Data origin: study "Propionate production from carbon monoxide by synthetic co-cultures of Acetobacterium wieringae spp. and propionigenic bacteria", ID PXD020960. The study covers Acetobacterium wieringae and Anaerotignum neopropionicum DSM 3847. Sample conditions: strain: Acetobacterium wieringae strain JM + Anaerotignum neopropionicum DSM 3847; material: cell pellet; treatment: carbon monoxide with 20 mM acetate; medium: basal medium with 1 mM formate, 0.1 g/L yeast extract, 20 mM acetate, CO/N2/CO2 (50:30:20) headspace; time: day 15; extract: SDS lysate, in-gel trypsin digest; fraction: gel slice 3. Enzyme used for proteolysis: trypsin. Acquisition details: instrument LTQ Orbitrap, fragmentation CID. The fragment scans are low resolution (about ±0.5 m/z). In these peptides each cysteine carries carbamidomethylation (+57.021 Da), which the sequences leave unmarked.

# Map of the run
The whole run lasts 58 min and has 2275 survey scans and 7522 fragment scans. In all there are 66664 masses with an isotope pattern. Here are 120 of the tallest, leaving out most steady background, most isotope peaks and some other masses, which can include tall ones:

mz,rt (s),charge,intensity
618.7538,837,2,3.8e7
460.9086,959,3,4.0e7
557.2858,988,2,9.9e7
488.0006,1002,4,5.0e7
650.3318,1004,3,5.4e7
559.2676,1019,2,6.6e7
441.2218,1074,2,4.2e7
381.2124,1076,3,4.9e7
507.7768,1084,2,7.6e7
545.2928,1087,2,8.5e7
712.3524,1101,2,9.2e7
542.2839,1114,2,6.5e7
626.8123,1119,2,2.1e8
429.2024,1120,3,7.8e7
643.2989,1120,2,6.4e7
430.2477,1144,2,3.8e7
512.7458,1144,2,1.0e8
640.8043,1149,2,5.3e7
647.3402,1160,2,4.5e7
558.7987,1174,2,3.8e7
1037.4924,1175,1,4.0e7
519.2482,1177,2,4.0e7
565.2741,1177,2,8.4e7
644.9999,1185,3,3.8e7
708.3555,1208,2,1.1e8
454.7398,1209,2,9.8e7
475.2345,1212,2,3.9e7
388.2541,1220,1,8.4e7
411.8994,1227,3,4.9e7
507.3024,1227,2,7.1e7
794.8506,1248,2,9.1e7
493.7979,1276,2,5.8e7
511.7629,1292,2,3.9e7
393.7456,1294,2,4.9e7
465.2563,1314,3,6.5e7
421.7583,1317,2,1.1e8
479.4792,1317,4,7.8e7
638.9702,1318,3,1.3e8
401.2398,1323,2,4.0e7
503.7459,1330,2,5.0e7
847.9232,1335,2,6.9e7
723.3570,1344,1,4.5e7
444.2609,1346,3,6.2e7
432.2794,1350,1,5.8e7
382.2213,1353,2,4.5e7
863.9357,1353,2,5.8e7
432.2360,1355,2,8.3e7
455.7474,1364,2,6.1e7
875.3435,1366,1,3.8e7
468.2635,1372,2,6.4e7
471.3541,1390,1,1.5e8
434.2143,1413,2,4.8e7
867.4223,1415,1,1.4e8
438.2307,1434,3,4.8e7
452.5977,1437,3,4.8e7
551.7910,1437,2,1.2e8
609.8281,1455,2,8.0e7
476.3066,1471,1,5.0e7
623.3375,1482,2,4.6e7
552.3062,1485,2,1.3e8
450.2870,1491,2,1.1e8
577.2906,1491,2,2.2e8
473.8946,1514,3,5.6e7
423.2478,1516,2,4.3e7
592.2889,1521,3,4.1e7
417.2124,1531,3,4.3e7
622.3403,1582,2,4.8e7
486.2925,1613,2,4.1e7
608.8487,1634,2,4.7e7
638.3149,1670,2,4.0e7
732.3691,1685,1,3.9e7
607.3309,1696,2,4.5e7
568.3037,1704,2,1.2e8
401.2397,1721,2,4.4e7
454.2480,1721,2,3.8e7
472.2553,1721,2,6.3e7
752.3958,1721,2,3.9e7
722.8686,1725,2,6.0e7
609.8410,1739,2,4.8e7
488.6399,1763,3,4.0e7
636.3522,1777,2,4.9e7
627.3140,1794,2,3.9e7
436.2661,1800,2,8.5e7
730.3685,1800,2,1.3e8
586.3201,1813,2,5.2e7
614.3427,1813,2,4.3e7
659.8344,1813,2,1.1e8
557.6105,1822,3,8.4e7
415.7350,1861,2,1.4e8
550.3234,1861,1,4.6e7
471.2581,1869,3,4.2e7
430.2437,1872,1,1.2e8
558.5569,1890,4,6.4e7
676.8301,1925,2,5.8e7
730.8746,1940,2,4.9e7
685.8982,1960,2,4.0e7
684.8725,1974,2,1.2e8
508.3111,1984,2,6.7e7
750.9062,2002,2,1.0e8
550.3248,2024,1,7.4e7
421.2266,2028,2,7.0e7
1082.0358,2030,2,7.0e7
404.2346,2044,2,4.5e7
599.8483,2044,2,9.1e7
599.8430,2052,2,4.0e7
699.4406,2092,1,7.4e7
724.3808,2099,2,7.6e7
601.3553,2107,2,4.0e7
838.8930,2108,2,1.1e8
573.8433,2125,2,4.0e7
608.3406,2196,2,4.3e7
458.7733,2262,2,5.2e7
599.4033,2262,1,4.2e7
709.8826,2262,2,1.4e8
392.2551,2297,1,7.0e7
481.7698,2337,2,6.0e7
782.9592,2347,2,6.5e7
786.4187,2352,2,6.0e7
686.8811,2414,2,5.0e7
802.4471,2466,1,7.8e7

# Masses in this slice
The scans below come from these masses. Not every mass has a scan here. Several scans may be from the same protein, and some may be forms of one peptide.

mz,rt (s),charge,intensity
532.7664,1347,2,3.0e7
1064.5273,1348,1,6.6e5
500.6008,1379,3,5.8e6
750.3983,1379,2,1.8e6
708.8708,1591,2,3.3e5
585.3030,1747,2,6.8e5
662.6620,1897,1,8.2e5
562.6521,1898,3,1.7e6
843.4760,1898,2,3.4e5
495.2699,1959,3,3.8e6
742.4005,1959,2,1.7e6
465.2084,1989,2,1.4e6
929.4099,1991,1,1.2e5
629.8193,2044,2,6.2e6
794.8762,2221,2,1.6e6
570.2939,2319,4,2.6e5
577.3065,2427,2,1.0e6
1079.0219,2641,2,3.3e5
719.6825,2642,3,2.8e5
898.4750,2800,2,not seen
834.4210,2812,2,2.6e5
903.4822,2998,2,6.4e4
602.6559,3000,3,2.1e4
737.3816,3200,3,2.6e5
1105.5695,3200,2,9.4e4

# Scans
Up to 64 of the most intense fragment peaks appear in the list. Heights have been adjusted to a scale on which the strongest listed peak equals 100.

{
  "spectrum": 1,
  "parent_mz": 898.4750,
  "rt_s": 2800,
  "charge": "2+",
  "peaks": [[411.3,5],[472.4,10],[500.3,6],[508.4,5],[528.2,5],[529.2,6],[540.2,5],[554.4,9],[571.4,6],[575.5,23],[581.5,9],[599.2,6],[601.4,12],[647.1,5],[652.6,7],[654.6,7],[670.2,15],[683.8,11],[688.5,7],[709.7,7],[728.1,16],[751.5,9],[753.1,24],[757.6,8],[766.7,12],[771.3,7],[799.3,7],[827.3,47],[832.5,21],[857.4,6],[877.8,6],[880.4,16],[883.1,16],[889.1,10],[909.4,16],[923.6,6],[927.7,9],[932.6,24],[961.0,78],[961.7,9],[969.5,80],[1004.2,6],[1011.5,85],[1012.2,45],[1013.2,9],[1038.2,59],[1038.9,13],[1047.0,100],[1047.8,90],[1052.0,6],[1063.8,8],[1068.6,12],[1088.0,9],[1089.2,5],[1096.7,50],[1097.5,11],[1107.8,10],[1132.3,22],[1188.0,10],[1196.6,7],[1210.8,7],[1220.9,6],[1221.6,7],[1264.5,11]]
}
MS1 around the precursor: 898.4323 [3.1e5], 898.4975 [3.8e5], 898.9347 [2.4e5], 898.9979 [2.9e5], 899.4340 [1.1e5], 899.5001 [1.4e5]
Peak annotations: no ion series assigned
ID: not identified

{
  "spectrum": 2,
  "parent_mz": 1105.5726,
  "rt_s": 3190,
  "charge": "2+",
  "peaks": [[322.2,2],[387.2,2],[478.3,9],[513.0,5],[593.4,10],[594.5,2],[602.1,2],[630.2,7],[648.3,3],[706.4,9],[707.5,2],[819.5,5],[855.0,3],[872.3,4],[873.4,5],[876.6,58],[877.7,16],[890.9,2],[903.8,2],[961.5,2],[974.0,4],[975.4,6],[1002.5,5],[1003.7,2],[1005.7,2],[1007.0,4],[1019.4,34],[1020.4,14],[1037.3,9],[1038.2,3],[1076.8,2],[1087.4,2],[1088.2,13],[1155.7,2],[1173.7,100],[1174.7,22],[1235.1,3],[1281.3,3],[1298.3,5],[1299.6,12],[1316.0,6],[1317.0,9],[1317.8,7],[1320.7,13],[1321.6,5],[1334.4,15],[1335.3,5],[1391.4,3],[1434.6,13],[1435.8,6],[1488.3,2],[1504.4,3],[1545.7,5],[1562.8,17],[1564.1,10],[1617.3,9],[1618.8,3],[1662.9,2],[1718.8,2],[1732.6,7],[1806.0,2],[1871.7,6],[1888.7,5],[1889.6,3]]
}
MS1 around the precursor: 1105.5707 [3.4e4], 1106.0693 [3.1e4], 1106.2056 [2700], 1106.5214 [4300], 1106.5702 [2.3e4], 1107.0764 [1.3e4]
Peak annotations: 322.2 = y2 | 387.2 = b4-H2O | 478.3 = y4 | 593.4 = y5 | 594.5 = y5+i | 630.2 = b7-H2O | 648.3 = b7 | 706.4 = y6 | 707.5 = y6+i | 819.5 = y7 | 872.3 = b9-H2O | 873.4 = b9-NH3 | 876.6 = y8 | 877.7 = y8+i | 975.4 = y9 | 1005.7 = y19²⁺ | 1019.4 = b10-H2O | 1037.3 = b10 | 1038.2 = b10+i | 1076.8 = y10 | 1155.7 = y11-H2O | 1173.7 = y11 | 1174.7 = y11+i | 1320.7 = y12 | 1321.6 = y12+i | 1334.4 = b13 | 1335.3 = b13+i | 1391.4 = b14 | 1434.6 = y13 | 1435.8 = y13+i | 1545.7 = y14-NH3 | 1562.8 = y14 | 1718.8 = y16 | 1732.6 = b17 | 1806.0 = y17 | 1888.7 = b19 | 1889.6 = b19+i
ID: EAGFSGVQNFPTVGLIDGVFR [0.99]
From: Phosphoenolpyruvate hydrolase family protein (ACWI_08350, A0A1F2PK07, Acetobacterium wieringae)

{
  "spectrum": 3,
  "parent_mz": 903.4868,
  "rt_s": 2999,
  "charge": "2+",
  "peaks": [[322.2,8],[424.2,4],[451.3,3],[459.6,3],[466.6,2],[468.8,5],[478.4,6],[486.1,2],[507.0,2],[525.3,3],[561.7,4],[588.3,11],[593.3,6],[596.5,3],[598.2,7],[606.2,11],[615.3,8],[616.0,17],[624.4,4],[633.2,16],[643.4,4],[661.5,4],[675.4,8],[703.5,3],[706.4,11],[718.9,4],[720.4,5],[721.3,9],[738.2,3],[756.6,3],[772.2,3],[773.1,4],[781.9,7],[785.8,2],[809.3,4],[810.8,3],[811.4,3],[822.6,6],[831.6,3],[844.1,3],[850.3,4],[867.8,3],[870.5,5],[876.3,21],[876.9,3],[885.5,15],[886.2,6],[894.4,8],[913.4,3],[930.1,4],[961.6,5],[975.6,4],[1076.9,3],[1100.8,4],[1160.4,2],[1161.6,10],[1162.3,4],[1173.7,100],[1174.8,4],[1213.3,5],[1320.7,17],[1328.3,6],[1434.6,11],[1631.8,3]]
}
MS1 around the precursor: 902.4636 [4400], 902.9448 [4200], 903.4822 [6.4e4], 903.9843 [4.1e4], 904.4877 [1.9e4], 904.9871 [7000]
Against scan 2, this peptide measures about 404.17 Da lighter. Shared peaks include that scan's y4, y5, y6, y8, y9, y11, y12 and y13. Moved by the same mass: scan 2's b10 to 633.2 (b6 here).
Peak annotations: 322.2 = y2 | 478.4 = y4 | 486.1 = b5 | 593.3 = y5 | 615.3 = b6-H2O | 616.0 = b6-NH3 | 633.2 = b6 | 706.4 = y6 | 781.9 = y14²⁺ | 876.3 = y8 | 913.4 = b9-NH3 | 975.6 = y9 | 1173.7 = y11 | 1174.8 = y11+i | 1320.7 = y12 | 1434.6 = y13 | 1631.8 = b16
ID: SGVQNFPTVGLIDGVFR [0.99]
From: Phosphoenolpyruvate hydrolase family protein (ACWI_08350, A0A1F2PK07, Acetobacterium wieringae)

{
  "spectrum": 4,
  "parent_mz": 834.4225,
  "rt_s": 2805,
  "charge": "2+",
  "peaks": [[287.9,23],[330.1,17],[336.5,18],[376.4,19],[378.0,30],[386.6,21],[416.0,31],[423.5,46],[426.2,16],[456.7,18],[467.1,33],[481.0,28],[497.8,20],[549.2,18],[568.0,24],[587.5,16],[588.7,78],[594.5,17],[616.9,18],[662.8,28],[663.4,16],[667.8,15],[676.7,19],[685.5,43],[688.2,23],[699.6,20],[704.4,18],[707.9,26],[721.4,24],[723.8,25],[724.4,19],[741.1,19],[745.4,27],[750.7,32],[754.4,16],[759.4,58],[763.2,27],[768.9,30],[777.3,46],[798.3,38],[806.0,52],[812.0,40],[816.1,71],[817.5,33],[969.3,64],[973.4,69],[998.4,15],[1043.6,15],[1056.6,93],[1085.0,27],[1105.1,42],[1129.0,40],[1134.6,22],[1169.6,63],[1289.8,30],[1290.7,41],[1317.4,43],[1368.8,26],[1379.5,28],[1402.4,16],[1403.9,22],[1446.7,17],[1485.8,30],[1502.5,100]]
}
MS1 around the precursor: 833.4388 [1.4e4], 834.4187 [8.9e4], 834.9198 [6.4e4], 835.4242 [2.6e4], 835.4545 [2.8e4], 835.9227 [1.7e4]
Peak annotations: 378.0 = y3 | 481.0 = b6-H2O | 806.0 = y8 | 969.3 = y9 | 1056.6 = y10 | 1169.6 = y11 | 1290.7 = b14 | 1502.5 = b16
ID: GSLAGLLSYGDANAIVM(ox) [0.99]
From: Phosphoenolpyruvate hydrolase family protein (ACWI_08350, A0A1F2PK07, Acetobacterium wieringae)

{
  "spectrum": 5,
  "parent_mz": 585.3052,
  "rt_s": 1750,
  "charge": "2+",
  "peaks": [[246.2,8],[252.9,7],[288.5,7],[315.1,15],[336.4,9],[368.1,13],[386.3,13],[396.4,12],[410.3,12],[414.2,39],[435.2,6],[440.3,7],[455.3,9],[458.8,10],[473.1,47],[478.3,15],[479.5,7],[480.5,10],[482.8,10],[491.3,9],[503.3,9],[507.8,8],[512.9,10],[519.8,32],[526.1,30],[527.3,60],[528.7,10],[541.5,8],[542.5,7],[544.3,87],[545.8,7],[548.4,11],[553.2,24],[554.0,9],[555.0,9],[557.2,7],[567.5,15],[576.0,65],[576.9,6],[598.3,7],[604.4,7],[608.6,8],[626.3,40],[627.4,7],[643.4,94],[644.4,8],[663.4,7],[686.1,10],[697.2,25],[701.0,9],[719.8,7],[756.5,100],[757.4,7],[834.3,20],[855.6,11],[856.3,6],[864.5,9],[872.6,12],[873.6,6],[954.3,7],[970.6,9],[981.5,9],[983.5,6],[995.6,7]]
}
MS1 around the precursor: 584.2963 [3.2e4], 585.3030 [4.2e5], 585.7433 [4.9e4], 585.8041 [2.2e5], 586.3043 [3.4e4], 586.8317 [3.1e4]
Peak annotations: 315.1 = b4 | 386.3 = a5 | 396.4 = b5-H2O | 414.2 = b5 | 473.1 = y4 | 519.8 = b11²⁺ | 526.1 = y5-H2O | 527.3 = b6 | 544.3 = y5 | 576.0 = parent-H2O²⁺ | 598.3 = a7 | 626.3 = b7 | 627.4 = b7+i | 643.4 = y6 | 644.4 = y6+i | 756.5 = y7 | 757.4 = y7+i | 834.3 = b9 | 855.6 = y8 | 970.6 = y9 | 981.5 = b10
ID: AGADVLVAHM(ox)GL [0.99]
From: Phosphoenolpyruvate hydrolase family protein (ACWI_08350, A0A1F2PK07, Acetobacterium wieringae)

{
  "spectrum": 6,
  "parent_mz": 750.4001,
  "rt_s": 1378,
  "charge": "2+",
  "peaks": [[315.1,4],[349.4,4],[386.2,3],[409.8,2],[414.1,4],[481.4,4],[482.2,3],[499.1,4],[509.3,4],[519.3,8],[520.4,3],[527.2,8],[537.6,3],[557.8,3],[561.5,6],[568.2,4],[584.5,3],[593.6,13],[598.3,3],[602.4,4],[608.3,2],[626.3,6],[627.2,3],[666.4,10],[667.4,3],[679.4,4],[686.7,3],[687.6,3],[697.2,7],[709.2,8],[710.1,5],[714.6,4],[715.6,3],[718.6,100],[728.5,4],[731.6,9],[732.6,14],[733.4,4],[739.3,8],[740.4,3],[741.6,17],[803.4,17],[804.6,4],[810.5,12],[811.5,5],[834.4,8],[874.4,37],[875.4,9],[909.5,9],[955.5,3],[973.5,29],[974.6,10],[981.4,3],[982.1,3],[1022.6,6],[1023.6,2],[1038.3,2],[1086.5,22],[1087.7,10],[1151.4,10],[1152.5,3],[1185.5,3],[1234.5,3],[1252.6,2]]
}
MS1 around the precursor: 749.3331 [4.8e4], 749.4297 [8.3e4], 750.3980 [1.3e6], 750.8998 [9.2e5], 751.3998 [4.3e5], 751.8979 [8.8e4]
Relative to scan 5, this peptide measures about 330.19 Da heavier. Shared peaks include scan 5's b4, b5, b6, b7, b9 and b10. Moved by the same mass: scan 5's y4 to 803.4 (y7 here), y5 to 874.4 (y8 here), y6 to 973.5 (y9 here), y7 to 1086.5 (y10 here), y8 to 1185.5 (y11 here).
Peak annotations: 315.1 = b4 | 386.2 = a5 | 414.1 = b5 | 509.3 = b6-H2O | 519.3 = y5 | 520.4 = y5+i | 527.2 = b6 | 593.6 = y11²⁺ | 598.3 = a7 | 608.3 = b7-H2O | 626.3 = b7 | 627.2 = b7+i | 666.4 = y6 | 667.4 = y6+i | 679.4 = b8-H2O | 741.6 = parent-H2O²⁺ | 803.4 = y7 | 804.6 = y7+i | 834.4 = b9 | 874.4 = y8 | 875.4 = y8+i | 955.5 = y9-H2O | 973.5 = y9 | 974.6 = y9+i | 981.4 = b10 | 1086.5 = y10 | 1151.4 = b12 | 1152.5 = b12+i | 1185.5 = y11 | 1252.6 = b13
ID: AGADVLVAHM(ox)GLTTK [0.99]
From: Phosphoenolpyruvate hydrolase family protein (ACWI_08350, A0A1F2PK07, Acetobacterium wieringae)

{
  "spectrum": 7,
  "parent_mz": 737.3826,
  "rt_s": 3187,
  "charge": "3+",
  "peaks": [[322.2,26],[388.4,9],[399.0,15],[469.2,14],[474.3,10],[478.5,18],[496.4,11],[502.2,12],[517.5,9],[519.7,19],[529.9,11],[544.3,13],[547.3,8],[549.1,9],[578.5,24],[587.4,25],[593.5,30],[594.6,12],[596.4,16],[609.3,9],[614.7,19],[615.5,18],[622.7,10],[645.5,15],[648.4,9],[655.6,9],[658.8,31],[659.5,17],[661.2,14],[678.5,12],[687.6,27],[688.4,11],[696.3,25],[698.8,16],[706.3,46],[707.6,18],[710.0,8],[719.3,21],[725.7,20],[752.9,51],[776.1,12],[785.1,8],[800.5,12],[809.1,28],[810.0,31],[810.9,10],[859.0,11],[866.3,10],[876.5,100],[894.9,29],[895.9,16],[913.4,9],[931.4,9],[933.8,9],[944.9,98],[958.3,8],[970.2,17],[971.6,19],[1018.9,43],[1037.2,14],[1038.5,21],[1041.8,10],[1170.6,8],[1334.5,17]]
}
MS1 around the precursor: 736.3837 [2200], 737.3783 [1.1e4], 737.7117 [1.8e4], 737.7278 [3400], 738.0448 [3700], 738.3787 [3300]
The same neutral mass as scan 2, at another charge and at about the same time. Shared peaks include that scan's b7, b13, y2, y5, y6 and y8.
Peak annotations: 322.2 = y2 | 549.1 = b6 | 587.4 = y11²⁺ | 593.5 = y5 | 594.6 = y5+i | 648.4 = b7 | 658.8 = b13-H2O²⁺ | 661.2 = y12²⁺ | 696.3 = b14²⁺ | 706.3 = y6 | 752.9 = b15²⁺ | 876.5 = y8 | 944.9 = b19²⁺ | 1018.9 = b20²⁺ | 1334.5 = b13
ID: EAGFSGVQNFPTVGLIDGVFR [0.99]
From: Phosphoenolpyruvate hydrolase family protein (ACWI_08350, A0A1F2PK07, Acetobacterium wieringae)

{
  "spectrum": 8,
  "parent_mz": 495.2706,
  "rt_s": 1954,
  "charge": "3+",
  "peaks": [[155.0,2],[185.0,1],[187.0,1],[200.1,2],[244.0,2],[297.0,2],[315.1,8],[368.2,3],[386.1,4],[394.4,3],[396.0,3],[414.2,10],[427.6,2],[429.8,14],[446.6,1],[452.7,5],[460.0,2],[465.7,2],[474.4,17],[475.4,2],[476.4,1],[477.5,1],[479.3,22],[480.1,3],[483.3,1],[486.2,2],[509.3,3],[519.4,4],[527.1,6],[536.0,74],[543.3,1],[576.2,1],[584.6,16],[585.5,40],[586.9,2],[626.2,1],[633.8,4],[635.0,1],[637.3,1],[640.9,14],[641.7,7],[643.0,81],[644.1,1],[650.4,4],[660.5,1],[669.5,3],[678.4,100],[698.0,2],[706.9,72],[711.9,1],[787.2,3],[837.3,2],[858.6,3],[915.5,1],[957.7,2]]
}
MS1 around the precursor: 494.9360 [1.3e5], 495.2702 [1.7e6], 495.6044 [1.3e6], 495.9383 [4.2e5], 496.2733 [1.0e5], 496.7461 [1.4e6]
Relative to scan 6, the neutral mass is about 16.00 Da lighter. Recurring here: scan 6's b4, b5 and y5. Shifted by that mass, divided by the ion's charge: scan 6's y6 to 650.4, y7 to 787.2, y8 to 858.6, y11²⁺ to 585.5.
Peak annotations: 200.1 = b3 | 315.1 = b4 | 394.4 = y7²⁺ | 414.2 = b5 | 429.8 = y8²⁺ | 452.7 = y13³⁺ | 474.4 = b10-H2O²⁺ | 479.3 = y9²⁺ | 509.3 = b6-H2O | 519.4 = y5 | 536.0 = y10²⁺ | 585.5 = y11²⁺ | 643.0 = y12²⁺ | 650.4 = y6 | 678.4 = y13²⁺ | 698.0 = y14-H2O²⁺ | 706.9 = y14²⁺ | 787.2 = y7 | 858.6 = y8
ID: AGADVLVAHMGLTTK [0.99]
From: Phosphoenolpyruvate hydrolase family protein (ACWI_08350, A0A1F2PK07, Acetobacterium wieringae)

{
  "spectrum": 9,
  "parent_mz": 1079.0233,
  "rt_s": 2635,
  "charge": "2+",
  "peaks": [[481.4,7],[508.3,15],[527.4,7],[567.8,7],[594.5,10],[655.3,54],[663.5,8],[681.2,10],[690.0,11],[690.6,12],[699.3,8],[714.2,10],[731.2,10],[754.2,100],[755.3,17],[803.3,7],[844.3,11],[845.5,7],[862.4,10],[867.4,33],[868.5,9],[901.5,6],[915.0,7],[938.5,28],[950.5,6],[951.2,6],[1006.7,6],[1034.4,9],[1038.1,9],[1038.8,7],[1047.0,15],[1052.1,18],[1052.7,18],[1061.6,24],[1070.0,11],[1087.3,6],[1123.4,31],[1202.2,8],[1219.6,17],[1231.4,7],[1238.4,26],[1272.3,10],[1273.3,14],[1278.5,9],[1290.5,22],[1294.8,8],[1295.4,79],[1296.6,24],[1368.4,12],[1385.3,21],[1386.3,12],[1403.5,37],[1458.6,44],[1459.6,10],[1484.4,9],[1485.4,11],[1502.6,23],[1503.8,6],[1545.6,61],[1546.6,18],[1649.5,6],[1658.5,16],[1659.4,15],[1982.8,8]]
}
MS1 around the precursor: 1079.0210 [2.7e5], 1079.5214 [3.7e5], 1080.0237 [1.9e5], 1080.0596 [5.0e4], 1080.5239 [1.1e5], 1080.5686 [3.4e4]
Relative to scan 4, this peptide measures about 489.20 Da heavier. The peaks in common include that scan's b14 and b16. Shifted by that mass: scan 4's y3 to 867.4 (y7 here), y8 to 1295.4 (y12 here), y9 to 1458.6 (y13 here), y10 to 1545.6 (y14 here), y11 to 1658.5 (y15 here).
Peak annotations: 508.3 = y4 | 655.3 = y5 | 681.2 = b8-H2O | 699.3 = b8 | 754.2 = y6 | 755.3 = y6+i | 844.3 = b9-H2O | 862.4 = b9 | 867.4 = y7 | 868.5 = y7+i | 901.5 = b10-H2O | 915.0 = y17²⁺ | 938.5 = y8 | 950.5 = y18²⁺ | 1034.4 = b11 | 1070.0 = parent-H2O²⁺ | 1087.3 = b12-H2O | 1123.4 = y10 | 1219.6 = b13 | 1238.4 = y11 | 1278.5 = y12-NH3 | 1290.5 = b14 | 1295.4 = y12 | 1296.6 = y12+i | 1403.5 = b15 | 1458.6 = y13 | 1459.6 = y13+i | 1502.6 = b16 | 1545.6 = y14 | 1546.6 = y14+i | 1649.5 = b17 | 1658.5 = y15 | 1659.4 = y15+i | 1982.8 = b20
ID: GSLAGLLSYGDANAIVM(ox)DM(ox)AR [0.99]
From: Phosphoenolpyruvate hydrolase family protein (ACWI_08350, A0A1F2PK07, Acetobacterium wieringae)

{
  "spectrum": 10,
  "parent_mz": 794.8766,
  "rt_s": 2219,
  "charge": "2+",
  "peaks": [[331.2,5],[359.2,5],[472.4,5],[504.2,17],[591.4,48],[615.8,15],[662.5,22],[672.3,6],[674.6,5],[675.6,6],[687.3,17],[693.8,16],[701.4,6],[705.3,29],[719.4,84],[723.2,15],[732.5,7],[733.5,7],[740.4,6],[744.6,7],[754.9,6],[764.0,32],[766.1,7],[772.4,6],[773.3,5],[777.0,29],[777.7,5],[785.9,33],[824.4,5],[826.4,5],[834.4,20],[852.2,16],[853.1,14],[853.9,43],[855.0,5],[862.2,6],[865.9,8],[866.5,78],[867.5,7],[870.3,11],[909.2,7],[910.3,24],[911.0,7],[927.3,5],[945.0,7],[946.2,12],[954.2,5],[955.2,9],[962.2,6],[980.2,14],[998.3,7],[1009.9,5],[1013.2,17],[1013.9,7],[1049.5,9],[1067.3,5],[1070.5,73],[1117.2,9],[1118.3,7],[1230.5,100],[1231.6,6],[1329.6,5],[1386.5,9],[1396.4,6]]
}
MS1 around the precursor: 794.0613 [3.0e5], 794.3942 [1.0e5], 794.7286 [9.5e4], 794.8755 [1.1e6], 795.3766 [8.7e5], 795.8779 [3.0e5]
Peak annotations: 331.2 = a4 | 359.2 = b4 | 504.2 = y4 | 591.4 = y5 | 615.8 = y11²⁺ | 662.5 = y6 | 693.8 = y13²⁺ | 701.4 = y7-H2O | 705.3 = b7-H2O | 719.4 = y7 | 723.2 = b7 | 744.6 = y14²⁺ | 785.9 = parent-H2O²⁺ | 852.2 = b8-H2O | 866.5 = y8 | 867.5 = y8+i | 870.3 = b8 | 909.2 = b9-H2O | 927.3 = b9 | 998.3 = b10 | 1013.2 = y9 | 1070.5 = y10 | 1230.5 = y11 | 1231.6 = y11+i | 1329.6 = y12 | 1386.5 = y13
ID: TTGVCGFFGASSIER [0.99]
From: Phosphoenolpyruvate hydrolase family protein (ACWI_08350, A0A1F2PK07, Acetobacterium wieringae)

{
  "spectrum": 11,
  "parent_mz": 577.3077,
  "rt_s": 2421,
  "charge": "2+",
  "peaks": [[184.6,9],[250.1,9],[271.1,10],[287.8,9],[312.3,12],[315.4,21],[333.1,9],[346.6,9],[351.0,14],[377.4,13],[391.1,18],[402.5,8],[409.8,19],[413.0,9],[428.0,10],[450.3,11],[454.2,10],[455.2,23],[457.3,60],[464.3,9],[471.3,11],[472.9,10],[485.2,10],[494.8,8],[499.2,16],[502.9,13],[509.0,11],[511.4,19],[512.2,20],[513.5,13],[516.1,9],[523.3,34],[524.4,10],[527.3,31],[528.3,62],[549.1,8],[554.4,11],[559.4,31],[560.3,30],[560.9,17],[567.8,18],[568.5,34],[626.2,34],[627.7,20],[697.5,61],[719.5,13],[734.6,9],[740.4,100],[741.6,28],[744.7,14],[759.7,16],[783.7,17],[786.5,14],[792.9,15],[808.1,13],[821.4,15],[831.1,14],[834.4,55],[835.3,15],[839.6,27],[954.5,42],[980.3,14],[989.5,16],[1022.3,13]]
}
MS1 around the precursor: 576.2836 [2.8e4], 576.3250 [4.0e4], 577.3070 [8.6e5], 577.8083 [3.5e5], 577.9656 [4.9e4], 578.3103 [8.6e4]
Compared with scan 5, the neutral mass is about 16.00 Da lighter. Shared peaks include scan 5's b4, b6, b7 and b9. Moved by the same mass: that scan's y4 to 457.3, y5 to 528.3, y7 to 740.4, y8 to 839.6, y9 to 954.5.
Peak annotations: 315.4 = b4 | 457.3 = y4 | 513.5 = y10²⁺ | 527.3 = b6 | 528.3 = y5 | 568.5 = parent-H2O²⁺ | 626.2 = b7 | 697.5 = b8 | 740.4 = y7 | 741.6 = y7+i | 834.4 = b9 | 835.3 = b9+i | 839.6 = y8 | 954.5 = y9
ID: AGADVLVAHMGL [0.99]
From: Phosphoenolpyruvate hydrolase family protein (ACWI_08350, A0A1F2PK07, Acetobacterium wieringae)

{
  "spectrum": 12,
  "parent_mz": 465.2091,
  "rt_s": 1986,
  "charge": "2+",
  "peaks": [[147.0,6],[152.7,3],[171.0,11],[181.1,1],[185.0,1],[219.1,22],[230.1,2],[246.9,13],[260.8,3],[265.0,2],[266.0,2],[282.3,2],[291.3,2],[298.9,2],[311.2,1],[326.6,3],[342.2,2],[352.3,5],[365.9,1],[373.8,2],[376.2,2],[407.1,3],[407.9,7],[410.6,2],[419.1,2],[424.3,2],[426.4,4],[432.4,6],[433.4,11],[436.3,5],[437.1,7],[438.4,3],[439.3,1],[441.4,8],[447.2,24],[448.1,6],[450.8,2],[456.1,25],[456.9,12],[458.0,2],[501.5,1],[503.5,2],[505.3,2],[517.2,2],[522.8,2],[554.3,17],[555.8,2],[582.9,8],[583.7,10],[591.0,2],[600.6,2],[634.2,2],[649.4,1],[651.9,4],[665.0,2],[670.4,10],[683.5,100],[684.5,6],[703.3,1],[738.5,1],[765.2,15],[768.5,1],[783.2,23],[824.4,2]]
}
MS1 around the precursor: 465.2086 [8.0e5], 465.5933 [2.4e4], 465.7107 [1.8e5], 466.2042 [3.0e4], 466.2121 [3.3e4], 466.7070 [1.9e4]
Peak annotations: 147.0 = y1 | 219.1 = a2 | 246.9 = b2 | 407.1 = y3 | 407.9 = y6²⁺ | 456.1 = parent-H2O²⁺ | 554.3 = y4 | 683.5 = y5 | 684.5 = y5+i | 765.2 = b6-H2O | 783.2 = b6
ID: DMEM(ox)FLK [0.99]
From: Phosphoenolpyruvate hydrolase family protein (ACWI_08350, A0A1F2PK07, Acetobacterium wieringae)

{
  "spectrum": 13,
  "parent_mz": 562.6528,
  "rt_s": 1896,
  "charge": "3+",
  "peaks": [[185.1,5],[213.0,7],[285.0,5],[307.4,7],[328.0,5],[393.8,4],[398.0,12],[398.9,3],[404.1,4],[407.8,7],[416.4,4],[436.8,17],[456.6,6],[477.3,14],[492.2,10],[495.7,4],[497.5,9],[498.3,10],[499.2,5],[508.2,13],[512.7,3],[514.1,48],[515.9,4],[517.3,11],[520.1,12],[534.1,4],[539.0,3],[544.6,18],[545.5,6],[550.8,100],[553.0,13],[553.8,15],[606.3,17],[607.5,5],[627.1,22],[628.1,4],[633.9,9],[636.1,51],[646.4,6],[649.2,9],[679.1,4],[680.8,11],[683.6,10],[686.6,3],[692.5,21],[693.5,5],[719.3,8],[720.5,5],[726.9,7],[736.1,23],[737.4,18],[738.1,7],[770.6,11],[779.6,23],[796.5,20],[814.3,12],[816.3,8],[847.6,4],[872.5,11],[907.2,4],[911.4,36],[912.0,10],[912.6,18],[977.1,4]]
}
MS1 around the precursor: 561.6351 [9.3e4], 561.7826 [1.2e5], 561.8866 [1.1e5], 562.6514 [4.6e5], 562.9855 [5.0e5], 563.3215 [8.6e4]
Peak annotations: 285.0 = b4-H2O | 398.0 = b5-H2O | 398.9 = b5-H2O+i | 407.8 = b8²⁺ | 436.8 = y8²⁺ | 514.1 = y14-H2O³⁺ or b15³⁺ | 520.1 = y14³⁺ | 636.1 = y11²⁺ | 692.5 = y12²⁺ | 736.1 = y13²⁺ | 770.6 = b15²⁺ or y14-H2O²⁺ | 779.6 = y14²⁺ | 814.3 = b8 | 872.5 = y8 | 911.4 = b9
ID: GASSIERLPTEIAITK [0.99]
From: Phosphoenolpyruvate hydrolase family protein (ACWI_08350, A0A1F2PK07, Acetobacterium wieringae)

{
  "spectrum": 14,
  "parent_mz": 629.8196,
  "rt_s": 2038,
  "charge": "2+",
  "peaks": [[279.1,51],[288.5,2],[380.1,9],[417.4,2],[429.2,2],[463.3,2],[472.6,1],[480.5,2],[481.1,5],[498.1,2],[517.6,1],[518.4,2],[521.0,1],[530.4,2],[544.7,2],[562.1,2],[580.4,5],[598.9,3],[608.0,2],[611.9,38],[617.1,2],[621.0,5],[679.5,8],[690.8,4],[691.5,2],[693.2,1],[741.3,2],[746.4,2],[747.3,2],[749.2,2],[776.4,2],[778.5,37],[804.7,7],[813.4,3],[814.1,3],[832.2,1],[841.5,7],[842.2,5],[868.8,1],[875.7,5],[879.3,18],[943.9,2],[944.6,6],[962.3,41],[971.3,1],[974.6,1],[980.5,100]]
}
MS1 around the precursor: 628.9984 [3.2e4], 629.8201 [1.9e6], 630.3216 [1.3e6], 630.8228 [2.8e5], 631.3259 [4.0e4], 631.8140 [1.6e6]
Peak annotations: 279.1 = y2 | 380.1 = y3 | 481.1 = y4 | 580.4 = y5 | 621.0 = parent-H2O²⁺ | 679.5 = b6 | 778.5 = b7 | 879.3 = b8 | 980.5 = b9
ID: AHELDLVTTPY [0.99]
From: Phosphoenolpyruvate hydrolase family protein (ACWI_08350, A0A1F2PK07, Acetobacterium wieringae)

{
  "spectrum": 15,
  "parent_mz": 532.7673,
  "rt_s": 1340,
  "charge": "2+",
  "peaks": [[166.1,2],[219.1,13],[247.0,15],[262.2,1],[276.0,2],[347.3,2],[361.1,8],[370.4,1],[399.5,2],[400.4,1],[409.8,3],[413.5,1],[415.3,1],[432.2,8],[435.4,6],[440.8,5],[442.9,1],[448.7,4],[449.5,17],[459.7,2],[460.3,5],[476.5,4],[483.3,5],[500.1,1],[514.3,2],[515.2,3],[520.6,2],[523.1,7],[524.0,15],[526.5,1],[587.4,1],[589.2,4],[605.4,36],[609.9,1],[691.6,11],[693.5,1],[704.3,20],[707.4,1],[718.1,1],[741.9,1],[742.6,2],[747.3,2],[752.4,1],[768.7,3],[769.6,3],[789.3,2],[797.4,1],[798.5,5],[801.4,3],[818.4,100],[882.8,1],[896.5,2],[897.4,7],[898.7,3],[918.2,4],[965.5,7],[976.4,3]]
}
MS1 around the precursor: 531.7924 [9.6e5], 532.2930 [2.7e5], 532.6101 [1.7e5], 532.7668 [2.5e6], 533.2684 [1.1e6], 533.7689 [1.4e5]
Peak annotations: 219.1 = a2 | 247.0 = b2 | 347.3 = y3 | 361.1 = b3 | 409.8 = y7²⁺ | 432.2 = a4 | 460.3 = b4 | 483.3 = y8²⁺ | 524.0 = parent-H2O²⁺ | 589.2 = b5 | 605.4 = y5 | 704.3 = y6 | 801.4 = y7-NH3 | 818.4 = y7 | 965.5 = y8
ID: VFNVEEAEK [0.99]
From: Phosphoenolpyruvate hydrolase family protein (ACWI_08350, A0A1F2PK07, Acetobacterium wieringae)

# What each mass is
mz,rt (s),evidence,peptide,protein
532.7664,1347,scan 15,VFNVEEAEK,Phosphoenolpyruvate hydrolase family protein (A0A1F2PK07)
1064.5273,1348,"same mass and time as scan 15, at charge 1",VFNVEEAEK,Phosphoenolpyruvate hydrolase family protein (A0A1F2PK07)
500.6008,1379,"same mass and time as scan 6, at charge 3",AGADVLVAHM(ox)GLTTK,Phosphoenolpyruvate hydrolase family protein (A0A1F2PK07)
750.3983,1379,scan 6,AGADVLVAHM(ox)GLTTK,Phosphoenolpyruvate hydrolase family protein (A0A1F2PK07)
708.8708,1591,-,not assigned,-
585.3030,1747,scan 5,AGADVLVAHM(ox)GL,Phosphoenolpyruvate hydrolase family protein (A0A1F2PK07)
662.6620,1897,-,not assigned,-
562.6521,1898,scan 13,GASSIERLPTEIAITK,Phosphoenolpyruvate hydrolase family protein (A0A1F2PK07)
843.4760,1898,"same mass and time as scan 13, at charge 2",GASSIERLPTEIAITK,Phosphoenolpyruvate hydrolase family protein (A0A1F2PK07)
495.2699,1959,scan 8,AGADVLVAHMGLTTK,Phosphoenolpyruvate hydrolase family protein (A0A1F2PK07)
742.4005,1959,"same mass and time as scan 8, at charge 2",AGADVLVAHMGLTTK,Phosphoenolpyruvate hydrolase family protein (A0A1F2PK07)
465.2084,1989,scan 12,DMEM(ox)FLK,Phosphoenolpyruvate hydrolase family protein (A0A1F2PK07)
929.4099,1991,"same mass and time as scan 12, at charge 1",DMEM(ox)FLK,Phosphoenolpyruvate hydrolase family protein (A0A1F2PK07)
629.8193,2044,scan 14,AHELDLVTTPY,Phosphoenolpyruvate hydrolase family protein (A0A1F2PK07)
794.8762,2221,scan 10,TTGVCGFFGASSIER,Phosphoenolpyruvate hydrolase family protein (A0A1F2PK07)
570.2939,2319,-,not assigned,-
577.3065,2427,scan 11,AGADVLVAHMGL,Phosphoenolpyruvate hydrolase family protein (A0A1F2PK07)
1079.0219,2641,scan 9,GSLAGLLSYGDANAIVM(ox)DM(ox)AR,Phosphoenolpyruvate hydrolase family protein (A0A1F2PK07)
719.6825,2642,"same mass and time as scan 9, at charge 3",GSLAGLLSYGDANAIVM(ox)DM(ox)AR,Phosphoenolpyruvate hydrolase family protein (A0A1F2PK07)
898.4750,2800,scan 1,not assigned,-
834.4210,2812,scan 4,GSLAGLLSYGDANAIVM(ox),Phosphoenolpyruvate hydrolase family protein (A0A1F2PK07)
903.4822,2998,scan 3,SGVQNFPTVGLIDGVFR,Phosphoenolpyruvate hydrolase family protein (A0A1F2PK07)
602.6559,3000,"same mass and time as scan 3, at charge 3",SGVQNFPTVGLIDGVFR,Phosphoenolpyruvate hydrolase family protein (A0A1F2PK07)
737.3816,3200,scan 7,EAGFSGVQNFPTVGLIDGVFR,Phosphoenolpyruvate hydrolase family protein (A0A1F2PK07)
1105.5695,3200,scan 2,EAGFSGVQNFPTVGLIDGVFR,Phosphoenolpyruvate hydrolase family protein (A0A1F2PK07)

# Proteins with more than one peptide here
- Scans 2, 3, 4, 5, 6, 7, 8, 9, 10, 11, 12, 13, 14 and 15: 11 peptides of Phosphoenolpyruvate hydrolase family protein (ACWI_08350, A0A1F2PK07, Acetobacterium wieringae). These scans cover residues 58-78, 101-107, 111-131, 151-170, 174-188 and 242-265 of its 275 residues.